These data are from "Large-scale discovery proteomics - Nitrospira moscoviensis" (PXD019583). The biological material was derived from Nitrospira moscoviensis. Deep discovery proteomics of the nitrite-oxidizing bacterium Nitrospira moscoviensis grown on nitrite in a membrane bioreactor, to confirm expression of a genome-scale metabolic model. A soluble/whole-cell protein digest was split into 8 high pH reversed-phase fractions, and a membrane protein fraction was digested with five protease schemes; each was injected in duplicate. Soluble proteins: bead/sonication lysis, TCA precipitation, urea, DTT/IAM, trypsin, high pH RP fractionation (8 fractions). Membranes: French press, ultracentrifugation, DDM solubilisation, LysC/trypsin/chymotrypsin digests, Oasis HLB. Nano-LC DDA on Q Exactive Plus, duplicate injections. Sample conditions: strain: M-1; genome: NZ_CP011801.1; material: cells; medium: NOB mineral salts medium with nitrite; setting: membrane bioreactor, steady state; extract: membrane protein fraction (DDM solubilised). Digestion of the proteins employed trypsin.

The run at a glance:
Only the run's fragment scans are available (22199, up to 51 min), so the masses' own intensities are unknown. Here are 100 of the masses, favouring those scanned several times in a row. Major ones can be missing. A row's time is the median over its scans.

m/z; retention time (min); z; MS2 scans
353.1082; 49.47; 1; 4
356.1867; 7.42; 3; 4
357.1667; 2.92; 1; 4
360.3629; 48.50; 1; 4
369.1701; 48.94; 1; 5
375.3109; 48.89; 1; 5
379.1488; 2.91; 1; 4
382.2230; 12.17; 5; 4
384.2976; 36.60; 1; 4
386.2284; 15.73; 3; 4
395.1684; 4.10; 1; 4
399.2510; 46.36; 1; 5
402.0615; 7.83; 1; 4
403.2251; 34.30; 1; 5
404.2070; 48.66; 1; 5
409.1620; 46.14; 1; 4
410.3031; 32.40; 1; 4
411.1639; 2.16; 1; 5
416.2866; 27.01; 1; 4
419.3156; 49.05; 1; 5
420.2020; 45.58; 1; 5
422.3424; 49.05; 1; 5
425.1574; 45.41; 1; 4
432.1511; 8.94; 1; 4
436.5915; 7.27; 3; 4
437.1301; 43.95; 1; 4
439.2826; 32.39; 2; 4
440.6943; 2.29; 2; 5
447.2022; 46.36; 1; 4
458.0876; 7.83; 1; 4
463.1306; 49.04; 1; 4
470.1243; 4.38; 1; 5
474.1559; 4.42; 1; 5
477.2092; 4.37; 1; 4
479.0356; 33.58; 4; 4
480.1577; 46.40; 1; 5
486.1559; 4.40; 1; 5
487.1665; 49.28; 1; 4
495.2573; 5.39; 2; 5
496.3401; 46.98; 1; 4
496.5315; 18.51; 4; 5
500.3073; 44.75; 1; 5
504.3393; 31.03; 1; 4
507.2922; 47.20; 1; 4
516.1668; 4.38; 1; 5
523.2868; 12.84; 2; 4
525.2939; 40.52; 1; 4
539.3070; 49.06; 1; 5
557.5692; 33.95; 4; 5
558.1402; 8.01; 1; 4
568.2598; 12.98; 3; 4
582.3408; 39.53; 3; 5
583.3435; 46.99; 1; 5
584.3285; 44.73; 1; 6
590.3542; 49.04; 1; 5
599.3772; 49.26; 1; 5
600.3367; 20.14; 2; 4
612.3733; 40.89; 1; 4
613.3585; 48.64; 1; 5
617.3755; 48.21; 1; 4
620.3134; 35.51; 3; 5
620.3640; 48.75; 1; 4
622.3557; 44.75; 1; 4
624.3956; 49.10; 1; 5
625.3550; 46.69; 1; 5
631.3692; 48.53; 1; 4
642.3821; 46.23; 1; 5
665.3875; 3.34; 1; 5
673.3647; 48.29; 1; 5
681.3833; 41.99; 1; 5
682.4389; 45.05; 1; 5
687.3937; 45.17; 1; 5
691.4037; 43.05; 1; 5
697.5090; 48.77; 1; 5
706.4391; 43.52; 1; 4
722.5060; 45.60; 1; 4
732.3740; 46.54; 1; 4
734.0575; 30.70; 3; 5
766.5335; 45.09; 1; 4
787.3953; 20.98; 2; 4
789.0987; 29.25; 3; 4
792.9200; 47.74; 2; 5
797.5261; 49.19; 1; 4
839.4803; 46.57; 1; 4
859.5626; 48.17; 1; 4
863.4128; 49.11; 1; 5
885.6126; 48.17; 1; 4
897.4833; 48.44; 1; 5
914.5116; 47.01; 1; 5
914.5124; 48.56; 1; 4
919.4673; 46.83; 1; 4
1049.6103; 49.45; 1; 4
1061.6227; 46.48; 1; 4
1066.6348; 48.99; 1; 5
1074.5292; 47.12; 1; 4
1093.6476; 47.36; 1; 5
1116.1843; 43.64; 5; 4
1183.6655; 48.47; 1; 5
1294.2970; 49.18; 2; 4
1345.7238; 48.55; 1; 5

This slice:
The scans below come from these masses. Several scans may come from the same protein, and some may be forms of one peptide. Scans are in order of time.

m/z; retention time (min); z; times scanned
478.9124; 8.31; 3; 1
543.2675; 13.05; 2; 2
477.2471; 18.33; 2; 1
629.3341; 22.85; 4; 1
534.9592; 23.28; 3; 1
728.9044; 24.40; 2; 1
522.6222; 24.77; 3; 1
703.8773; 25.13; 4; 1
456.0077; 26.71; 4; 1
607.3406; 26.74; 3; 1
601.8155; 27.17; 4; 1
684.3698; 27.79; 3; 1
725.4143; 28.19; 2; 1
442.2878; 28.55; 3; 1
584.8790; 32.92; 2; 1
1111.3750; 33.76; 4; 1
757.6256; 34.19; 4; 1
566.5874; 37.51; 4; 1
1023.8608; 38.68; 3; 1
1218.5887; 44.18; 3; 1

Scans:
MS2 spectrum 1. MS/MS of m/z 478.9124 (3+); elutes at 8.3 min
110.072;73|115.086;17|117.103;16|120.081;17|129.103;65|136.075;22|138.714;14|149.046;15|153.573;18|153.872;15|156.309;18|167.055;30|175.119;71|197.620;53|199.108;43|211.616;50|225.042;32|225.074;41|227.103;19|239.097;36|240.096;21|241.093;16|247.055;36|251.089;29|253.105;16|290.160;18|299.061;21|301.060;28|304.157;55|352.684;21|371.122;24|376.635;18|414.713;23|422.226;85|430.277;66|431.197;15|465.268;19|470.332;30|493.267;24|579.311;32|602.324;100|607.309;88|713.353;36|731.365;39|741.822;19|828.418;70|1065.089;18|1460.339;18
Likeliest peptide: RAGHANPEGDAALR
Certainty: confident
Other candidates: nothing close
Peak identities: 110.072 imm. H; 175.119 y1+; 199.108 int. PE-CO; 211.616 b4++; 227.103 int. PE; 304.157 b6++; 352.684 b7++; 414.713 y8++; 422.226 b4+; 430.277 y4+; 465.268 a5+; 493.267 b5+; 579.311 a6+; 602.324 y6+; 607.309 b6+; 713.353 y7-H2O+; 731.365 y7+; 828.418 y8+

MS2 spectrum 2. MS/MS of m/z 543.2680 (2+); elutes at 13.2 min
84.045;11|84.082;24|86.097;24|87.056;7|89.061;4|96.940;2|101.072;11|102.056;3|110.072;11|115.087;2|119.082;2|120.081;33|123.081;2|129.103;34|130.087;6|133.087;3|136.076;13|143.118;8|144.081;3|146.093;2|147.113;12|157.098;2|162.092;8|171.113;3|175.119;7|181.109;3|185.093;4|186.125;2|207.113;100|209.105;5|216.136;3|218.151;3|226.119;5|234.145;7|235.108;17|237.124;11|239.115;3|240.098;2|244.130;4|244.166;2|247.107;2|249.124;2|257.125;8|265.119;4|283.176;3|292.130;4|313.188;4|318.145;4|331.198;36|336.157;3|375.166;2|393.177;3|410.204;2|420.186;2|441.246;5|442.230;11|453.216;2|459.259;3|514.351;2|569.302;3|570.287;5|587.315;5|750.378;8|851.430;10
Likeliest peptide: SFTYQQPSK
Certainty: confident
Other candidates: nothing close
Peak identities: 84.045 imm. Q-NH3; 84.082 imm. K-NH3; 101.072 imm. Q; 120.081 imm. F; 129.103 y1-H2O+; 130.087 y1-NH3+; 136.076 imm. Y; 147.113 y1+; 157.098 int. PS-CO; 185.093 int. PS; 207.113 a2+; 216.136 y2-H2O+; 226.119 int. QP; 234.145 y2+; 235.108 b2+; 237.124 int. TY-CO; 247.107 int. TY-H2O; 249.124 int. FT; 257.125 int. QQ; 265.119 int. TY; 292.130 int. YQ; 313.188 y3-H2O+; 318.145 b3-H2O+; 331.198 y3+; 336.157 b3+; 375.166 int. TYQ-H2O; 393.177 int. TYQ; 420.186 int. YQQ; 441.246 y4-H2O+; 442.230 y4-NH3+; 459.259 y4+; 569.302 y5-H2O+; 570.287 y5-NH3+; 587.315 y5+; 750.378 y6+; 851.430 y7+

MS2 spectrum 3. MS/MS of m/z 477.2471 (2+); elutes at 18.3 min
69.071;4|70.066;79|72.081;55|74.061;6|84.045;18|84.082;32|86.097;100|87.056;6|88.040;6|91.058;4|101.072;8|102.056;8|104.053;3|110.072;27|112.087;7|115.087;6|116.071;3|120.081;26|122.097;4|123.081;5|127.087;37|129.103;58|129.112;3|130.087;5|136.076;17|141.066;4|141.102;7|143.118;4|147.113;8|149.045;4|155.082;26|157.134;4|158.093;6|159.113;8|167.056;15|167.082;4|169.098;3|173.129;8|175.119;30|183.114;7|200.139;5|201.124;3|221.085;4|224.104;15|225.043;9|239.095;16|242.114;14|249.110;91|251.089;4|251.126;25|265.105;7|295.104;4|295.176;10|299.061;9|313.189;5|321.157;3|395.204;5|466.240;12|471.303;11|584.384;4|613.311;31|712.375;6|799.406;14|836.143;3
Likeliest peptide: GPSVFAGYR
Certainty: confident
Other candidates: nothing close
Peak identities: 70.066 imm. P; 72.081 imm. V; 112.087 imm. R-NH3; 120.081 imm. F; 127.087 a2+; 129.112 imm. R; 136.076 imm. Y; 155.082 b2+; 158.093 y1-NH3+; 175.119 y1+; 224.104 b3-H2O+; 242.114 b3+; 321.157 y2-NH3+; 395.204 y3+; 466.240 y4+; 613.311 y5+; 712.375 y6+; 799.406 y7+

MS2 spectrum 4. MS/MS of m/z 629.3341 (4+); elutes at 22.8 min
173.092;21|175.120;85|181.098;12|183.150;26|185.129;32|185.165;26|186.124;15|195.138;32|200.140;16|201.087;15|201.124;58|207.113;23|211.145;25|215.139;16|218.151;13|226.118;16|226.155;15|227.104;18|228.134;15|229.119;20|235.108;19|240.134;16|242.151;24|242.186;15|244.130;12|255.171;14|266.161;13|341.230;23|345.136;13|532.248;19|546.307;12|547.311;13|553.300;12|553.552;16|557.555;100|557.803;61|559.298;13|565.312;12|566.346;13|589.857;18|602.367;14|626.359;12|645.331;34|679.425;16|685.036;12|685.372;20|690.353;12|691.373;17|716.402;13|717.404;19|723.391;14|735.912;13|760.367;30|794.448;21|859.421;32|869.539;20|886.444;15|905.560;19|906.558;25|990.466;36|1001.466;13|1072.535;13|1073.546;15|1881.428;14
Likeliest peptide: no peptide assigned

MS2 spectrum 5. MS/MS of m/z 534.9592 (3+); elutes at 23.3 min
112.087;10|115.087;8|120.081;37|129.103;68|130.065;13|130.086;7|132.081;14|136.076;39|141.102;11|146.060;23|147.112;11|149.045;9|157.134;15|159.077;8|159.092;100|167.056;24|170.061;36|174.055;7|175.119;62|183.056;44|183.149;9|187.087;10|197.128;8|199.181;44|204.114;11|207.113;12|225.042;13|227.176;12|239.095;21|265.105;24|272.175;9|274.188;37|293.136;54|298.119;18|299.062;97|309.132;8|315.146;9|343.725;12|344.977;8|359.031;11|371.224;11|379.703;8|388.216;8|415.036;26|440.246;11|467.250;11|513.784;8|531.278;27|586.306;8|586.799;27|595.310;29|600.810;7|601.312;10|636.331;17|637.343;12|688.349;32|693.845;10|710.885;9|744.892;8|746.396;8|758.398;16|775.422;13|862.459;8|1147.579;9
Likeliest peptide: LLWQQGTPAFRER selected as M+1
Certainty: confident
Other candidates: nothing close
Peak identities: 112.087 imm. R-NH3; 120.081 imm. F; 159.092 imm. W; 175.119 y1+; 199.181 a2+; 227.176 b2+; 379.703 y6-NH3++; 388.216 y6++; 467.250 y8++; 531.278 y9++; 586.306 y10-H2O++; 586.799 y10-NH3++; 595.310 y10++; 601.312 int. PAFRE; 688.349 y11++; 744.892 y12++; 758.398 y6-NH3+; 775.422 y6+

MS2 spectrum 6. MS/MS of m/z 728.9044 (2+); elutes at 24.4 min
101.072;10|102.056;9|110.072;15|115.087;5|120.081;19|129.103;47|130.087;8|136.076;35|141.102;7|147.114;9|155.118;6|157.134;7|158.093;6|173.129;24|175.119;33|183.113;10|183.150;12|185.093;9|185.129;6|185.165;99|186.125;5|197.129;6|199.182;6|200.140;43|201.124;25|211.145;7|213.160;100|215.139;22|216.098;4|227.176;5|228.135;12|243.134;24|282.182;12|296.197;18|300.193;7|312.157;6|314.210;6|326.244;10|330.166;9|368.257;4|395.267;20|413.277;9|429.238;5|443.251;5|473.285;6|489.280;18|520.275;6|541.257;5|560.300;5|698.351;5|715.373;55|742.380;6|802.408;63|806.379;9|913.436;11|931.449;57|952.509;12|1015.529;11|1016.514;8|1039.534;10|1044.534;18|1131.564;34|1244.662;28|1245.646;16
Likeliest peptide: VILSLESPESQVR
Certainty: confident
Other candidates: nothing close
Peak identities: 101.072 imm. Q; 102.056 imm. E; 158.093 y1-NH3+; 173.129 int. LS-CO; 175.119 y1+; 183.113 int. LS-H2O; 185.093 int. SP; 185.165 a2+; 199.182 int. IL-CO; 200.140 int. QV-CO; 201.124 int. LS; 213.160 b2+; 215.139 int. LE-CO; 216.098 int. SQ; 227.176 int. IL; 228.135 int. QV; 243.134 int. LE; 296.197 int. ILS-H2O; 312.157 int. SLE-H2O; 314.210 int. ILS; 326.244 b3+; 330.166 int. SLE; 395.267 b4-H2O+; 413.277 b4+; 443.251 int. LSLE; 489.280 y4+; 698.351 y6-NH3+; 715.373 y6+; 802.408 y7+; 913.436 y8-H2O+; 931.449 y8+; 1044.534 y9+; 1131.564 y10+

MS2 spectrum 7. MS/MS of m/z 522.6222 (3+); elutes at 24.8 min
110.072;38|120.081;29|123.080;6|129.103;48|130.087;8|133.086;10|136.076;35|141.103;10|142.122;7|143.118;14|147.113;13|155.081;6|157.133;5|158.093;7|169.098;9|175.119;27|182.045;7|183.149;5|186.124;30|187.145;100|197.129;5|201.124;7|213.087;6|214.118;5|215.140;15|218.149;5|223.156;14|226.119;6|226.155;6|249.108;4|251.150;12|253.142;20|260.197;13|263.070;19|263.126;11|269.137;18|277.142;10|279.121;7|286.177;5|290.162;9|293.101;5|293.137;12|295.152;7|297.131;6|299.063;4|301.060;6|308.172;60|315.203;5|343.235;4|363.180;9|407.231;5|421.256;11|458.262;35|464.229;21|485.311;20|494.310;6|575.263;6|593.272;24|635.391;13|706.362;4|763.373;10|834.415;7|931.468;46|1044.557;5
Likeliest peptide: TIAVHIPAGIETGMR
Certainty: confident
Other candidates: nothing close
Peak identities: 110.072 imm. H; 158.093 y1-NH3+; 175.119 y1+; 187.145 a2+; 197.129 b2-H2O+; 215.140 b2+; 226.119 int. PAG; 286.177 b3+; 308.172 int. AVH; 363.180 y3+; 421.256 int. IAVH; 464.229 y4+; 575.263 y5-H2O+; 593.272 y5+; 635.391 b6+; 706.362 y6+; 763.373 y7+; 834.415 y8+; 931.468 y9+; 1044.557 y10+

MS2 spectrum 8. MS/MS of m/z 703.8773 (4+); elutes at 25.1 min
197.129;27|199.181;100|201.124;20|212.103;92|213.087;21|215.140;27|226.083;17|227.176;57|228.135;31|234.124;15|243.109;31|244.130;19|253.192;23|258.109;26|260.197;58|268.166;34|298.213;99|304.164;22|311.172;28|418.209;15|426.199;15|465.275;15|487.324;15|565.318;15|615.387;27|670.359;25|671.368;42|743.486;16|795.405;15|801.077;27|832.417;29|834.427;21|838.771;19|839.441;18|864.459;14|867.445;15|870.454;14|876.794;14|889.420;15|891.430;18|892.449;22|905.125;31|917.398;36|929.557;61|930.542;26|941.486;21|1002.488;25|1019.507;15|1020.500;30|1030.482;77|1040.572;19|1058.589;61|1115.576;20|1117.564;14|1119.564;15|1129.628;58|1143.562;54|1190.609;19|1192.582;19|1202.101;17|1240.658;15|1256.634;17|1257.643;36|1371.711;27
Likeliest peptide: no peptide assigned

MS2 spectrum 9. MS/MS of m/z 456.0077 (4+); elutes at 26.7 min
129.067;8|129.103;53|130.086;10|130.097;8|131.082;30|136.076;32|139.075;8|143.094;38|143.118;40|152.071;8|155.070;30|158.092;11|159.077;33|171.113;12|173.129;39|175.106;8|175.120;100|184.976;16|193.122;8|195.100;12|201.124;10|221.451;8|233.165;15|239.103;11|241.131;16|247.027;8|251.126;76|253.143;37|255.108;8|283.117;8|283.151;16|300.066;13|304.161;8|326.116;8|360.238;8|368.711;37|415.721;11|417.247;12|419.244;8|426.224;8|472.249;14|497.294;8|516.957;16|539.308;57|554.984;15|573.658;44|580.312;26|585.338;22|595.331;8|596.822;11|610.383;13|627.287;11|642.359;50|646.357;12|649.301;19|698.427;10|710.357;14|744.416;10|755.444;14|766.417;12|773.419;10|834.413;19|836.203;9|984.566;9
Likeliest peptide: TGLTRVDILDRYIER selected as M+1
Certainty: confident
Other candidates: nothing close
Peak identities: 131.082 a2+; 136.076 imm. Y; 158.092 y1-NH3+; 159.077 b2+; 175.120 y1+; 304.161 y2+; 368.711 y5++; 417.247 y3+; 426.224 y6++; 516.957 y12+++; 539.308 y8++; 573.658 y14+++; 580.312 y4+; 596.822 y9++; 646.357 y10++; 766.417 y12-NH3++; 834.413 y6-NH3+

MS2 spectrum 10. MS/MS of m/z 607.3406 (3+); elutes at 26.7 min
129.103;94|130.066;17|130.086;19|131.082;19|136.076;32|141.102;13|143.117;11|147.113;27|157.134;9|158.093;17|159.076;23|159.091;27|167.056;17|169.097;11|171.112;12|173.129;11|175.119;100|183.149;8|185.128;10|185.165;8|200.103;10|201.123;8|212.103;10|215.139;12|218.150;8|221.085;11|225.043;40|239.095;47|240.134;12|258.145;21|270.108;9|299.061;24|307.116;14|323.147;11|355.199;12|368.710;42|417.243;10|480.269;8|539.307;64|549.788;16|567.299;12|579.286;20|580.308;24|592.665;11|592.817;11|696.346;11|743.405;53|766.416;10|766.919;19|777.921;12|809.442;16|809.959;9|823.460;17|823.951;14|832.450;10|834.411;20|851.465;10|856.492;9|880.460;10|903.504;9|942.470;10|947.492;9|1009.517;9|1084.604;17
Likeliest peptide: TGLTRVDILDRYIER
Certainty: confident
Other candidates: nothing close
Peak identities: 131.082 a2+; 136.076 imm. Y; 158.093 y1-NH3+; 159.076 b2+; 175.119 y1+; 355.199 b4-H2O+; 368.710 y5++; 417.243 y3+; 539.307 y8++; 580.308 y4+; 743.405 b7+; 766.416 y12-NH3++; 823.460 b14++; 834.411 y6-NH3+; 851.465 y14-NH3++; 856.492 b8+; 947.492 y7-NH3+; 1084.604 b10+

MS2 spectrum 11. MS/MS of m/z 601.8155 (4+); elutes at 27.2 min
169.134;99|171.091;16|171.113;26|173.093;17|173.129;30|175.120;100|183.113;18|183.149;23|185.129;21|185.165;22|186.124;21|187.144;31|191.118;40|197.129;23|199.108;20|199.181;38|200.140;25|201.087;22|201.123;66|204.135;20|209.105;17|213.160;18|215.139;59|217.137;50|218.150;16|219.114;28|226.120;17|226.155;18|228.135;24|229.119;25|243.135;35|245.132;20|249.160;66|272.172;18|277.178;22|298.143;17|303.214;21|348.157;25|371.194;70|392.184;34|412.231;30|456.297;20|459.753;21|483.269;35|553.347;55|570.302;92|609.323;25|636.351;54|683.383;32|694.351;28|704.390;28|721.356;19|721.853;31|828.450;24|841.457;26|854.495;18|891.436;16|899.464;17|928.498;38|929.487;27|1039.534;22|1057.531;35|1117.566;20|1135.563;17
Likeliest peptide: LMNLHPDVQSLVESGTISAGHAK
Certainty: confident
Other candidates: nothing close
Peak identities: 200.140 y2-H2O+; 201.123 y2-NH3+; 217.137 a2+; 218.150 y2+; 245.132 b2+; 412.231 y4+; 483.269 y5+; 570.302 y6+; 609.323 b5+; 683.383 y7+; 841.457 y9+; 928.498 y10+; 1039.534 y11-H2O+; 1057.531 y11+; 1117.566 b10-H2O+; 1135.563 b10+

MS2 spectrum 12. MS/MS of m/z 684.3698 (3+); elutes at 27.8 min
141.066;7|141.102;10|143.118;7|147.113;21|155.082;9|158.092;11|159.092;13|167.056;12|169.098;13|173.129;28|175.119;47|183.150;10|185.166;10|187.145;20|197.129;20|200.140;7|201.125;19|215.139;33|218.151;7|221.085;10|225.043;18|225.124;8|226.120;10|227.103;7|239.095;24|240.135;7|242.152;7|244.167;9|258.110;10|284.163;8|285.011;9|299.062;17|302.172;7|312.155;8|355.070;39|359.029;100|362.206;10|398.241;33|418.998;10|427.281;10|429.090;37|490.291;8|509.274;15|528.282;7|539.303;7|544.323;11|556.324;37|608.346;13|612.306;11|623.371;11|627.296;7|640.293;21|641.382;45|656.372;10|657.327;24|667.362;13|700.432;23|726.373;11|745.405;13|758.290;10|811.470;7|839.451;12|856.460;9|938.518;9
Likeliest peptide: unidentified

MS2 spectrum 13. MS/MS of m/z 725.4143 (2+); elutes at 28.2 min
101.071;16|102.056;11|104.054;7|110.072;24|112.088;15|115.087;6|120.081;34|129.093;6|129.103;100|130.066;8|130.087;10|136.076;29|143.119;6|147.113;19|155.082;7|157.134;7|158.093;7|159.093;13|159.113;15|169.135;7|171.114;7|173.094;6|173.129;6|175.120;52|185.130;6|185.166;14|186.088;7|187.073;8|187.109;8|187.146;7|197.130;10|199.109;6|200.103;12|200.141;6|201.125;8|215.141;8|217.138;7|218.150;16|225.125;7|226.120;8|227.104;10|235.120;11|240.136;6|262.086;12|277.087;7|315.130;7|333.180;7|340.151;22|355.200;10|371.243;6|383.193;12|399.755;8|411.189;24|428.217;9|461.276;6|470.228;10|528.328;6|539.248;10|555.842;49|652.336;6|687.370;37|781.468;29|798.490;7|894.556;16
Likeliest peptide: (-17.03)-QLDAQLGPVTLRR
Certainty: confident
Other candidates: nothing close
Peak identities: 101.071 imm. Q; 112.088 imm. R-NH3; 158.093 y1-NH3+; 175.120 y1+; 197.130 a2+; 225.125 b2+; 315.130 int. DAQ; 340.151 b3+; 355.200 int. GPVT; 371.243 y6++; 383.193 a4+; 399.755 y7++; 411.189 b4+; 428.217 int. LDAQ; 528.328 y4-NH3+; 539.248 b5+; 555.842 y10++; 652.336 b6+; 781.468 y7-NH3+; 798.490 y7+; 894.556 y8-NH3+

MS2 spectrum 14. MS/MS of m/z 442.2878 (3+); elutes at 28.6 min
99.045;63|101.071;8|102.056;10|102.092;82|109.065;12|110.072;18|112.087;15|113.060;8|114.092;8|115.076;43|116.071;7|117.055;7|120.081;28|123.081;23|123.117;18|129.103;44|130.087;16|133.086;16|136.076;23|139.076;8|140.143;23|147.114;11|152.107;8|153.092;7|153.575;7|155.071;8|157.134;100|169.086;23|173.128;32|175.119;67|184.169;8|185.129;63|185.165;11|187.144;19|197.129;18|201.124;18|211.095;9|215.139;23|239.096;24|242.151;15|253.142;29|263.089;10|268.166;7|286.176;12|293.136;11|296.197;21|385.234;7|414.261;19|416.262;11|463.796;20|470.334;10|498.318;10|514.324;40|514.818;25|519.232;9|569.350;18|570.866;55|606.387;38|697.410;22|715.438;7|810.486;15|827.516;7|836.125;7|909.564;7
Likeliest peptide: LALTVLQALARR
Certainty: confident
Other candidates: nothing close
Peak identities: 101.071 imm. Q; 112.087 imm. R-NH3; 157.134 a2+; 175.119 y1+; 185.129 b2+; 268.166 int. ALT-H2O; 286.176 int. ALT; 385.234 y3-NH3+; 414.261 y7++; 463.796 y8++; 498.318 y4-NH3+; 514.324 y9++; 569.350 y5-NH3+; 570.866 y10++; 606.387 y11++; 697.410 y6-NH3+; 810.486 y7-NH3+; 827.516 y7+; 909.564 y8-NH3+

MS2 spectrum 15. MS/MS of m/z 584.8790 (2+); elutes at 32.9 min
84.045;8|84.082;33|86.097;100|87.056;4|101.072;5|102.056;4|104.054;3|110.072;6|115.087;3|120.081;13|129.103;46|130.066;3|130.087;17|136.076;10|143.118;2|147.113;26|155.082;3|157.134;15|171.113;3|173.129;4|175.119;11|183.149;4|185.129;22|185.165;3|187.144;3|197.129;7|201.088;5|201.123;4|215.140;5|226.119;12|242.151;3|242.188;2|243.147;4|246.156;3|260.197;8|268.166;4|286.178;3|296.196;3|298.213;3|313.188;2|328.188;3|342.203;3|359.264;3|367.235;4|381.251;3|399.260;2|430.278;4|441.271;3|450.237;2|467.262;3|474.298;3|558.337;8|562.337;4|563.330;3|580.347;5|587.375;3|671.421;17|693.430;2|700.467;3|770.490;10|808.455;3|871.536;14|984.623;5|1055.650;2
Relative to scan 14, this peptide measures about 156.10 Da lighter. Shared peaks include scan 14's b2+ and y1+. Moved by the same mass: that scan's y7+ to 671.421 (y6+ here).
Likeliest peptide: LALTVLQALAR
Certainty: probable
Other candidates: nothing close
Peak identities: 84.045 imm. Q-NH3; 86.097 imm. L/I; 101.072 imm. Q; 157.134 a2+; 173.129 int. TV-CO; 175.119 y1+; 185.129 b2+; 187.144 int. LT-CO; 197.129 int. LT-H2O; 201.123 int. TV; 215.140 int. LT; 242.151 int. LQ; 246.156 y2+; 268.166 int. ALT-H2O; 286.178 int. ALT; 298.213 b3+; 313.188 int. LQA; 381.251 b4-H2O+; 399.260 b4+; 430.278 y4+; 558.337 y5+; 671.421 y6+; 770.490 y7+; 871.536 y8+; 984.623 y9+; 1055.650 y10+

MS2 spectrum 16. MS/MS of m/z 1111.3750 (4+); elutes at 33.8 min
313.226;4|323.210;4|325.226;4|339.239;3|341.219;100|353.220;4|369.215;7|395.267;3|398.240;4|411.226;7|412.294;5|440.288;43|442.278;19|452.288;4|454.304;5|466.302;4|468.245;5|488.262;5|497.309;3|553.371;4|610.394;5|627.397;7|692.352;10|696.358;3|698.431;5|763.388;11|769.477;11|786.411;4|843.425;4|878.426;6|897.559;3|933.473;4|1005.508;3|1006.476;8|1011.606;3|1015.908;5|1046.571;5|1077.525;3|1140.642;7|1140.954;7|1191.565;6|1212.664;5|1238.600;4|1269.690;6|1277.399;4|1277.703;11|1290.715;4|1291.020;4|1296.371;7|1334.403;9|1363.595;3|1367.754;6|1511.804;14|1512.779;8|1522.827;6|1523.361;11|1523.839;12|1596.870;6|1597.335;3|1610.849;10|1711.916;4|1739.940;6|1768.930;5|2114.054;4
Likeliest peptide: no reliable match

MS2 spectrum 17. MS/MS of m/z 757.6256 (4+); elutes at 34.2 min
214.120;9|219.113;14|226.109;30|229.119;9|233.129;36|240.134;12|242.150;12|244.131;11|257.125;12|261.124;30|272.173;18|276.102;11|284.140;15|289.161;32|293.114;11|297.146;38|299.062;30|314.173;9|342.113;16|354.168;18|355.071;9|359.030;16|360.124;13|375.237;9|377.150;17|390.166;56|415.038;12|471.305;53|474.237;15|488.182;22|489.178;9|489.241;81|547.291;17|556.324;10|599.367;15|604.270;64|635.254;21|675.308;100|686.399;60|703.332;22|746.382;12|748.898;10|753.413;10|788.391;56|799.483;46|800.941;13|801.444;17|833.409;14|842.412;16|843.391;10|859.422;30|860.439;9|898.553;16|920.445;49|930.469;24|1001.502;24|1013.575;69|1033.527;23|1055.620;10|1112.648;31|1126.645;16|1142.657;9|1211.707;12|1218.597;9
Likeliest peptide: ETM(+15.99)QFFDKYGYPYEVVDVLSQPAKR selected as M+1
Certainty: probable
Other candidates: nothing close
Peak identities: 314.173 int. VVD; 360.124 b3-H2O+; 377.150 int. TM(+15.99)Q; 390.166 int. PYE; 471.305 y4+; 488.182 b4-H2O+; 489.241 int. PYEV; 599.367 y5+; 635.254 b5-H2O+; 686.399 y6+; 703.332 int. PYEVVD; 799.483 y7+; 800.941 y14++; 801.444 y14++ isotope; 898.553 y8+; 1013.575 y9+; 1112.648 y10+; 1211.707 y11+

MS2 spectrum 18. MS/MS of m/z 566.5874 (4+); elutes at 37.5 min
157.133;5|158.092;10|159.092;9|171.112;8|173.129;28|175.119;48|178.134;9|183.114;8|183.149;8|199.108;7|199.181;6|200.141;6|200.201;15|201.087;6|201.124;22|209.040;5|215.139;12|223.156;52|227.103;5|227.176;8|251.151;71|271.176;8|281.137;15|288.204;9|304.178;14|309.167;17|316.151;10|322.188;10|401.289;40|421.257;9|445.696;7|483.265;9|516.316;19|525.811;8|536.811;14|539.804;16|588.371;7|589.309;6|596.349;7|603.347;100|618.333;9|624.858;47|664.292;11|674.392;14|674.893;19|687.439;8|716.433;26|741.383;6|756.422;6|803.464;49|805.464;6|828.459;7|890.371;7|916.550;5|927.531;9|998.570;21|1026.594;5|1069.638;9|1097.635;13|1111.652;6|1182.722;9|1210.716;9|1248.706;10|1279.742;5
Likeliest peptide: HLAVTADRTIIGVLSISDLLR
Certainty: confident
Other candidates: nothing close
Peak identities: 158.092 y1-NH3+; 171.112 int. AV; 173.129 int. VT-CO; 175.119 y1+; 183.114 int. VT-H2O; 199.181 int. II-CO; 201.124 int. VT; 215.139 int. TI; 223.156 a2+; 227.176 int. II; 251.151 b2+; 271.176 y2-NH3+; 288.204 y2+; 304.178 b3-H2O+; 316.151 int. ISD; 322.188 b3+; 401.289 y3+; 421.257 b4+; 483.265 b9++; 516.316 y4+; 539.804 b10++; 596.349 b11++; 603.347 y5+; 624.858 b12++; 674.392 b13++; 674.893 b13++ isotope; 716.433 y6+; 803.464 y7+; 916.550 y8+; 1248.706 b12+

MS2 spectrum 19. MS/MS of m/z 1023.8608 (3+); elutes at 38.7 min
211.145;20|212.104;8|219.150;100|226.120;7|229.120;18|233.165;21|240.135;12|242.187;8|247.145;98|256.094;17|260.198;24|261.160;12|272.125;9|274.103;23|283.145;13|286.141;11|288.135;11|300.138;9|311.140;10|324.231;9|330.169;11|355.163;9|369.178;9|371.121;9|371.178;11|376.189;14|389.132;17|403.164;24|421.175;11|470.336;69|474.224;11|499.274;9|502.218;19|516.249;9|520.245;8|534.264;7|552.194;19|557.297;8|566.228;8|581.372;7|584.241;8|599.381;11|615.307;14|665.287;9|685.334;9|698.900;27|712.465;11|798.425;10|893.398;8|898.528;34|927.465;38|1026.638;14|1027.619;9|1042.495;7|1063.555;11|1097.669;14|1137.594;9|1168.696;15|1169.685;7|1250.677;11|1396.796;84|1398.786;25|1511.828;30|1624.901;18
Likeliest peptide: VFIDGTFYGDTDILDPMAAKGEIEPLLK selected as M+1
Certainty: probable
Other candidates: nothing close
Peak identities: 211.145 int. PL; 219.150 a2+; 229.120 int. ID; 233.165 int. FI-CO; 242.187 y2-H2O+; 247.145 b2+; 256.094 int. DGT-H2O; 260.198 y2+; 261.160 int. FI; 274.103 int. DGT; 283.145 int. FY-CO; 286.141 int. IDG; 300.138 int. PMA; 311.140 int. FY; 324.231 int. PLL; 330.169 int. TDI; 371.178 int. PMAA; 376.189 int. FID; 389.132 int. GDTD; 421.175 int. DGTF; 470.336 y4+; 499.274 int. PMAAK; 581.372 y5-H2O+; 599.381 y5+; 698.900 y13++; 712.465 y6+; 898.528 y8+; 1026.638 y9+; 1063.555 y20++; 1097.669 y10+; 1168.696 y11+; 1396.796 y13+; 1511.828 y14+; 1624.901 y15+

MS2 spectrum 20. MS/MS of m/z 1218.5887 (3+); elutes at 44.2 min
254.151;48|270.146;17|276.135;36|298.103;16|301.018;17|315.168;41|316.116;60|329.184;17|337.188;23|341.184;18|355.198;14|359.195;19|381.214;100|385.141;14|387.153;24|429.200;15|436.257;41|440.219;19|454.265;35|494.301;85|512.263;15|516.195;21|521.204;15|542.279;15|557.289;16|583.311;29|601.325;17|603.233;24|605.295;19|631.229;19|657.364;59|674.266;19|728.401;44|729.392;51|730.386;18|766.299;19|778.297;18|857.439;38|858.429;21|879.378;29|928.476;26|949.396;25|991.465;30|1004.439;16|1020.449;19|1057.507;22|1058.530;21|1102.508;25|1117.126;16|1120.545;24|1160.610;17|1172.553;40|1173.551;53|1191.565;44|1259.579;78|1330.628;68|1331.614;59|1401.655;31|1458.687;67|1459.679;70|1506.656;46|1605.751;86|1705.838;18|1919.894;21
Likeliest peptide: ATVSLEQFDEAAEDLISQVFGAASDEAEAYLYAK selected as M+2
Certainty: confident
Other candidates: nothing close
Peak identities: 254.151 b3-H2O+; 276.135 int. QF; 298.103 int. DEA-H2O; 315.168 int. SQV; 316.116 int. DEA; 329.184 y5++; 341.184 b4-H2O+; 359.195 b4+; 381.214 y3+; 387.153 int. DEAA; 429.200 int. AEDL; 440.219 int. YLY; 454.265 b5-H2O+; 494.301 y4+; 583.311 b6-H2O+; 601.325 b6+; 657.364 y5+; 728.401 y6+; 729.392 b7+; 857.439 y7+; 858.429 b8-H2O+; 928.476 y8+; 991.465 b9+; 1057.507 y9+; 1102.508 b10-H2O+; 1172.553 y10+; 1173.551 b11-H2O+; 1191.565 b11+; 1259.579 y11+; 1330.628 y12+; 1401.655 y13+; 1458.687 y14+; 1459.679 y14+ isotope; 1506.656 b14+; 1605.751 y15+; 1919.894 y18+

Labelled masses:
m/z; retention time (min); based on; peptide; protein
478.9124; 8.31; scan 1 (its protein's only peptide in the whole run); RAGHANPEGDAALR; Uncharacterized protein (A0A0K2G9S1) (rests on one peptide)
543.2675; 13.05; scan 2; SFTYQQPSK; rpmH
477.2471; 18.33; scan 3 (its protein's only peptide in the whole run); GPSVFAGYR; AMP-dependent synthetase and ligase (A0A0K2GDX8) (rests on one peptide)
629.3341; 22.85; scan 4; not assigned; -
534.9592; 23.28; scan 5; LLWQQGTPAFRER selected as M+1; Ribonuclease BN (A0A0K2GBS7)
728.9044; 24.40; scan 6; VILSLESPESQVR; parB
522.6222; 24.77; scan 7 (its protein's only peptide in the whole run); TIAVHIPAGIETGMR; dnaJ (rests on one peptide)
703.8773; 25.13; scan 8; not assigned; -
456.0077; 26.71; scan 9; TGLTRVDILDRYIER selected as M+1; CBS domain-containing protein (A0A0K2G9R5)
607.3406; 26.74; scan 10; TGLTRVDILDRYIER; CBS domain-containing protein (A0A0K2G9R5)
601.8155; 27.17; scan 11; LMNLHPDVQSLVESGTISAGHAK; parB
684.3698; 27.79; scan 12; not assigned; -
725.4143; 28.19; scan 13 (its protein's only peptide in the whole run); (-17.03)-QLDAQLGPVTLRR; STAS/SEC14 domain-containing protein (A0A0K2GCJ1) (rests on one peptide)
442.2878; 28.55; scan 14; LALTVLQALARR; Ribonuclease BN (A0A0K2GBS7)
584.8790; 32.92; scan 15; LALTVLQALAR; Ribonuclease BN (A0A0K2GBS7)
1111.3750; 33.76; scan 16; not assigned; -
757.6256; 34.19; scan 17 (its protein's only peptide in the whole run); ETM(+15.99)QFFDKYGYPYEVVDVLSQPAKR selected as M+1; grxD (rests on one peptide)
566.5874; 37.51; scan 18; HLAVTADRTIIGVLSISDLLR; CBS domain-containing protein (A0A0K2G9R5)
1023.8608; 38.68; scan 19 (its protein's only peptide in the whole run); VFIDGTFYGDTDILDPMAAKGEIEPLLK selected as M+1; grxD (rests on one peptide)
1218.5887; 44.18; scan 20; ATVSLEQFDEAAEDLISQVFGAASDEAEAYLYAK selected as M+2; CBS domain-containing protein (A0A0K2G9R5)

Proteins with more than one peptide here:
- Scans 5, 14 and 15: 3 peptides of Ribonuclease BN (NITMOv2_1984, A0A0K2GBS7). These scans cover residues 305-329 of its 447 residues.
- Scans 6 and 11: 2 peptides of Chromosomal partitioning protein ParB (parB, A0A0K2G720). These scans cover residues 164-199 of its 282 residues.
- Scans 9, 10, 18 and 20: 3 peptides of CBS domain-containing protein (NITMOv2_1283, A0A0K2G9R5). These scans cover residues 35-49, 66-99 and 257-277 of its 283 residues.
- Scans 17 and 19: 2 peptides of Glutaredoxin (grxD, A0A0K2GHQ0). These scans cover residues 36-60 and 75-102 of its 107 residues.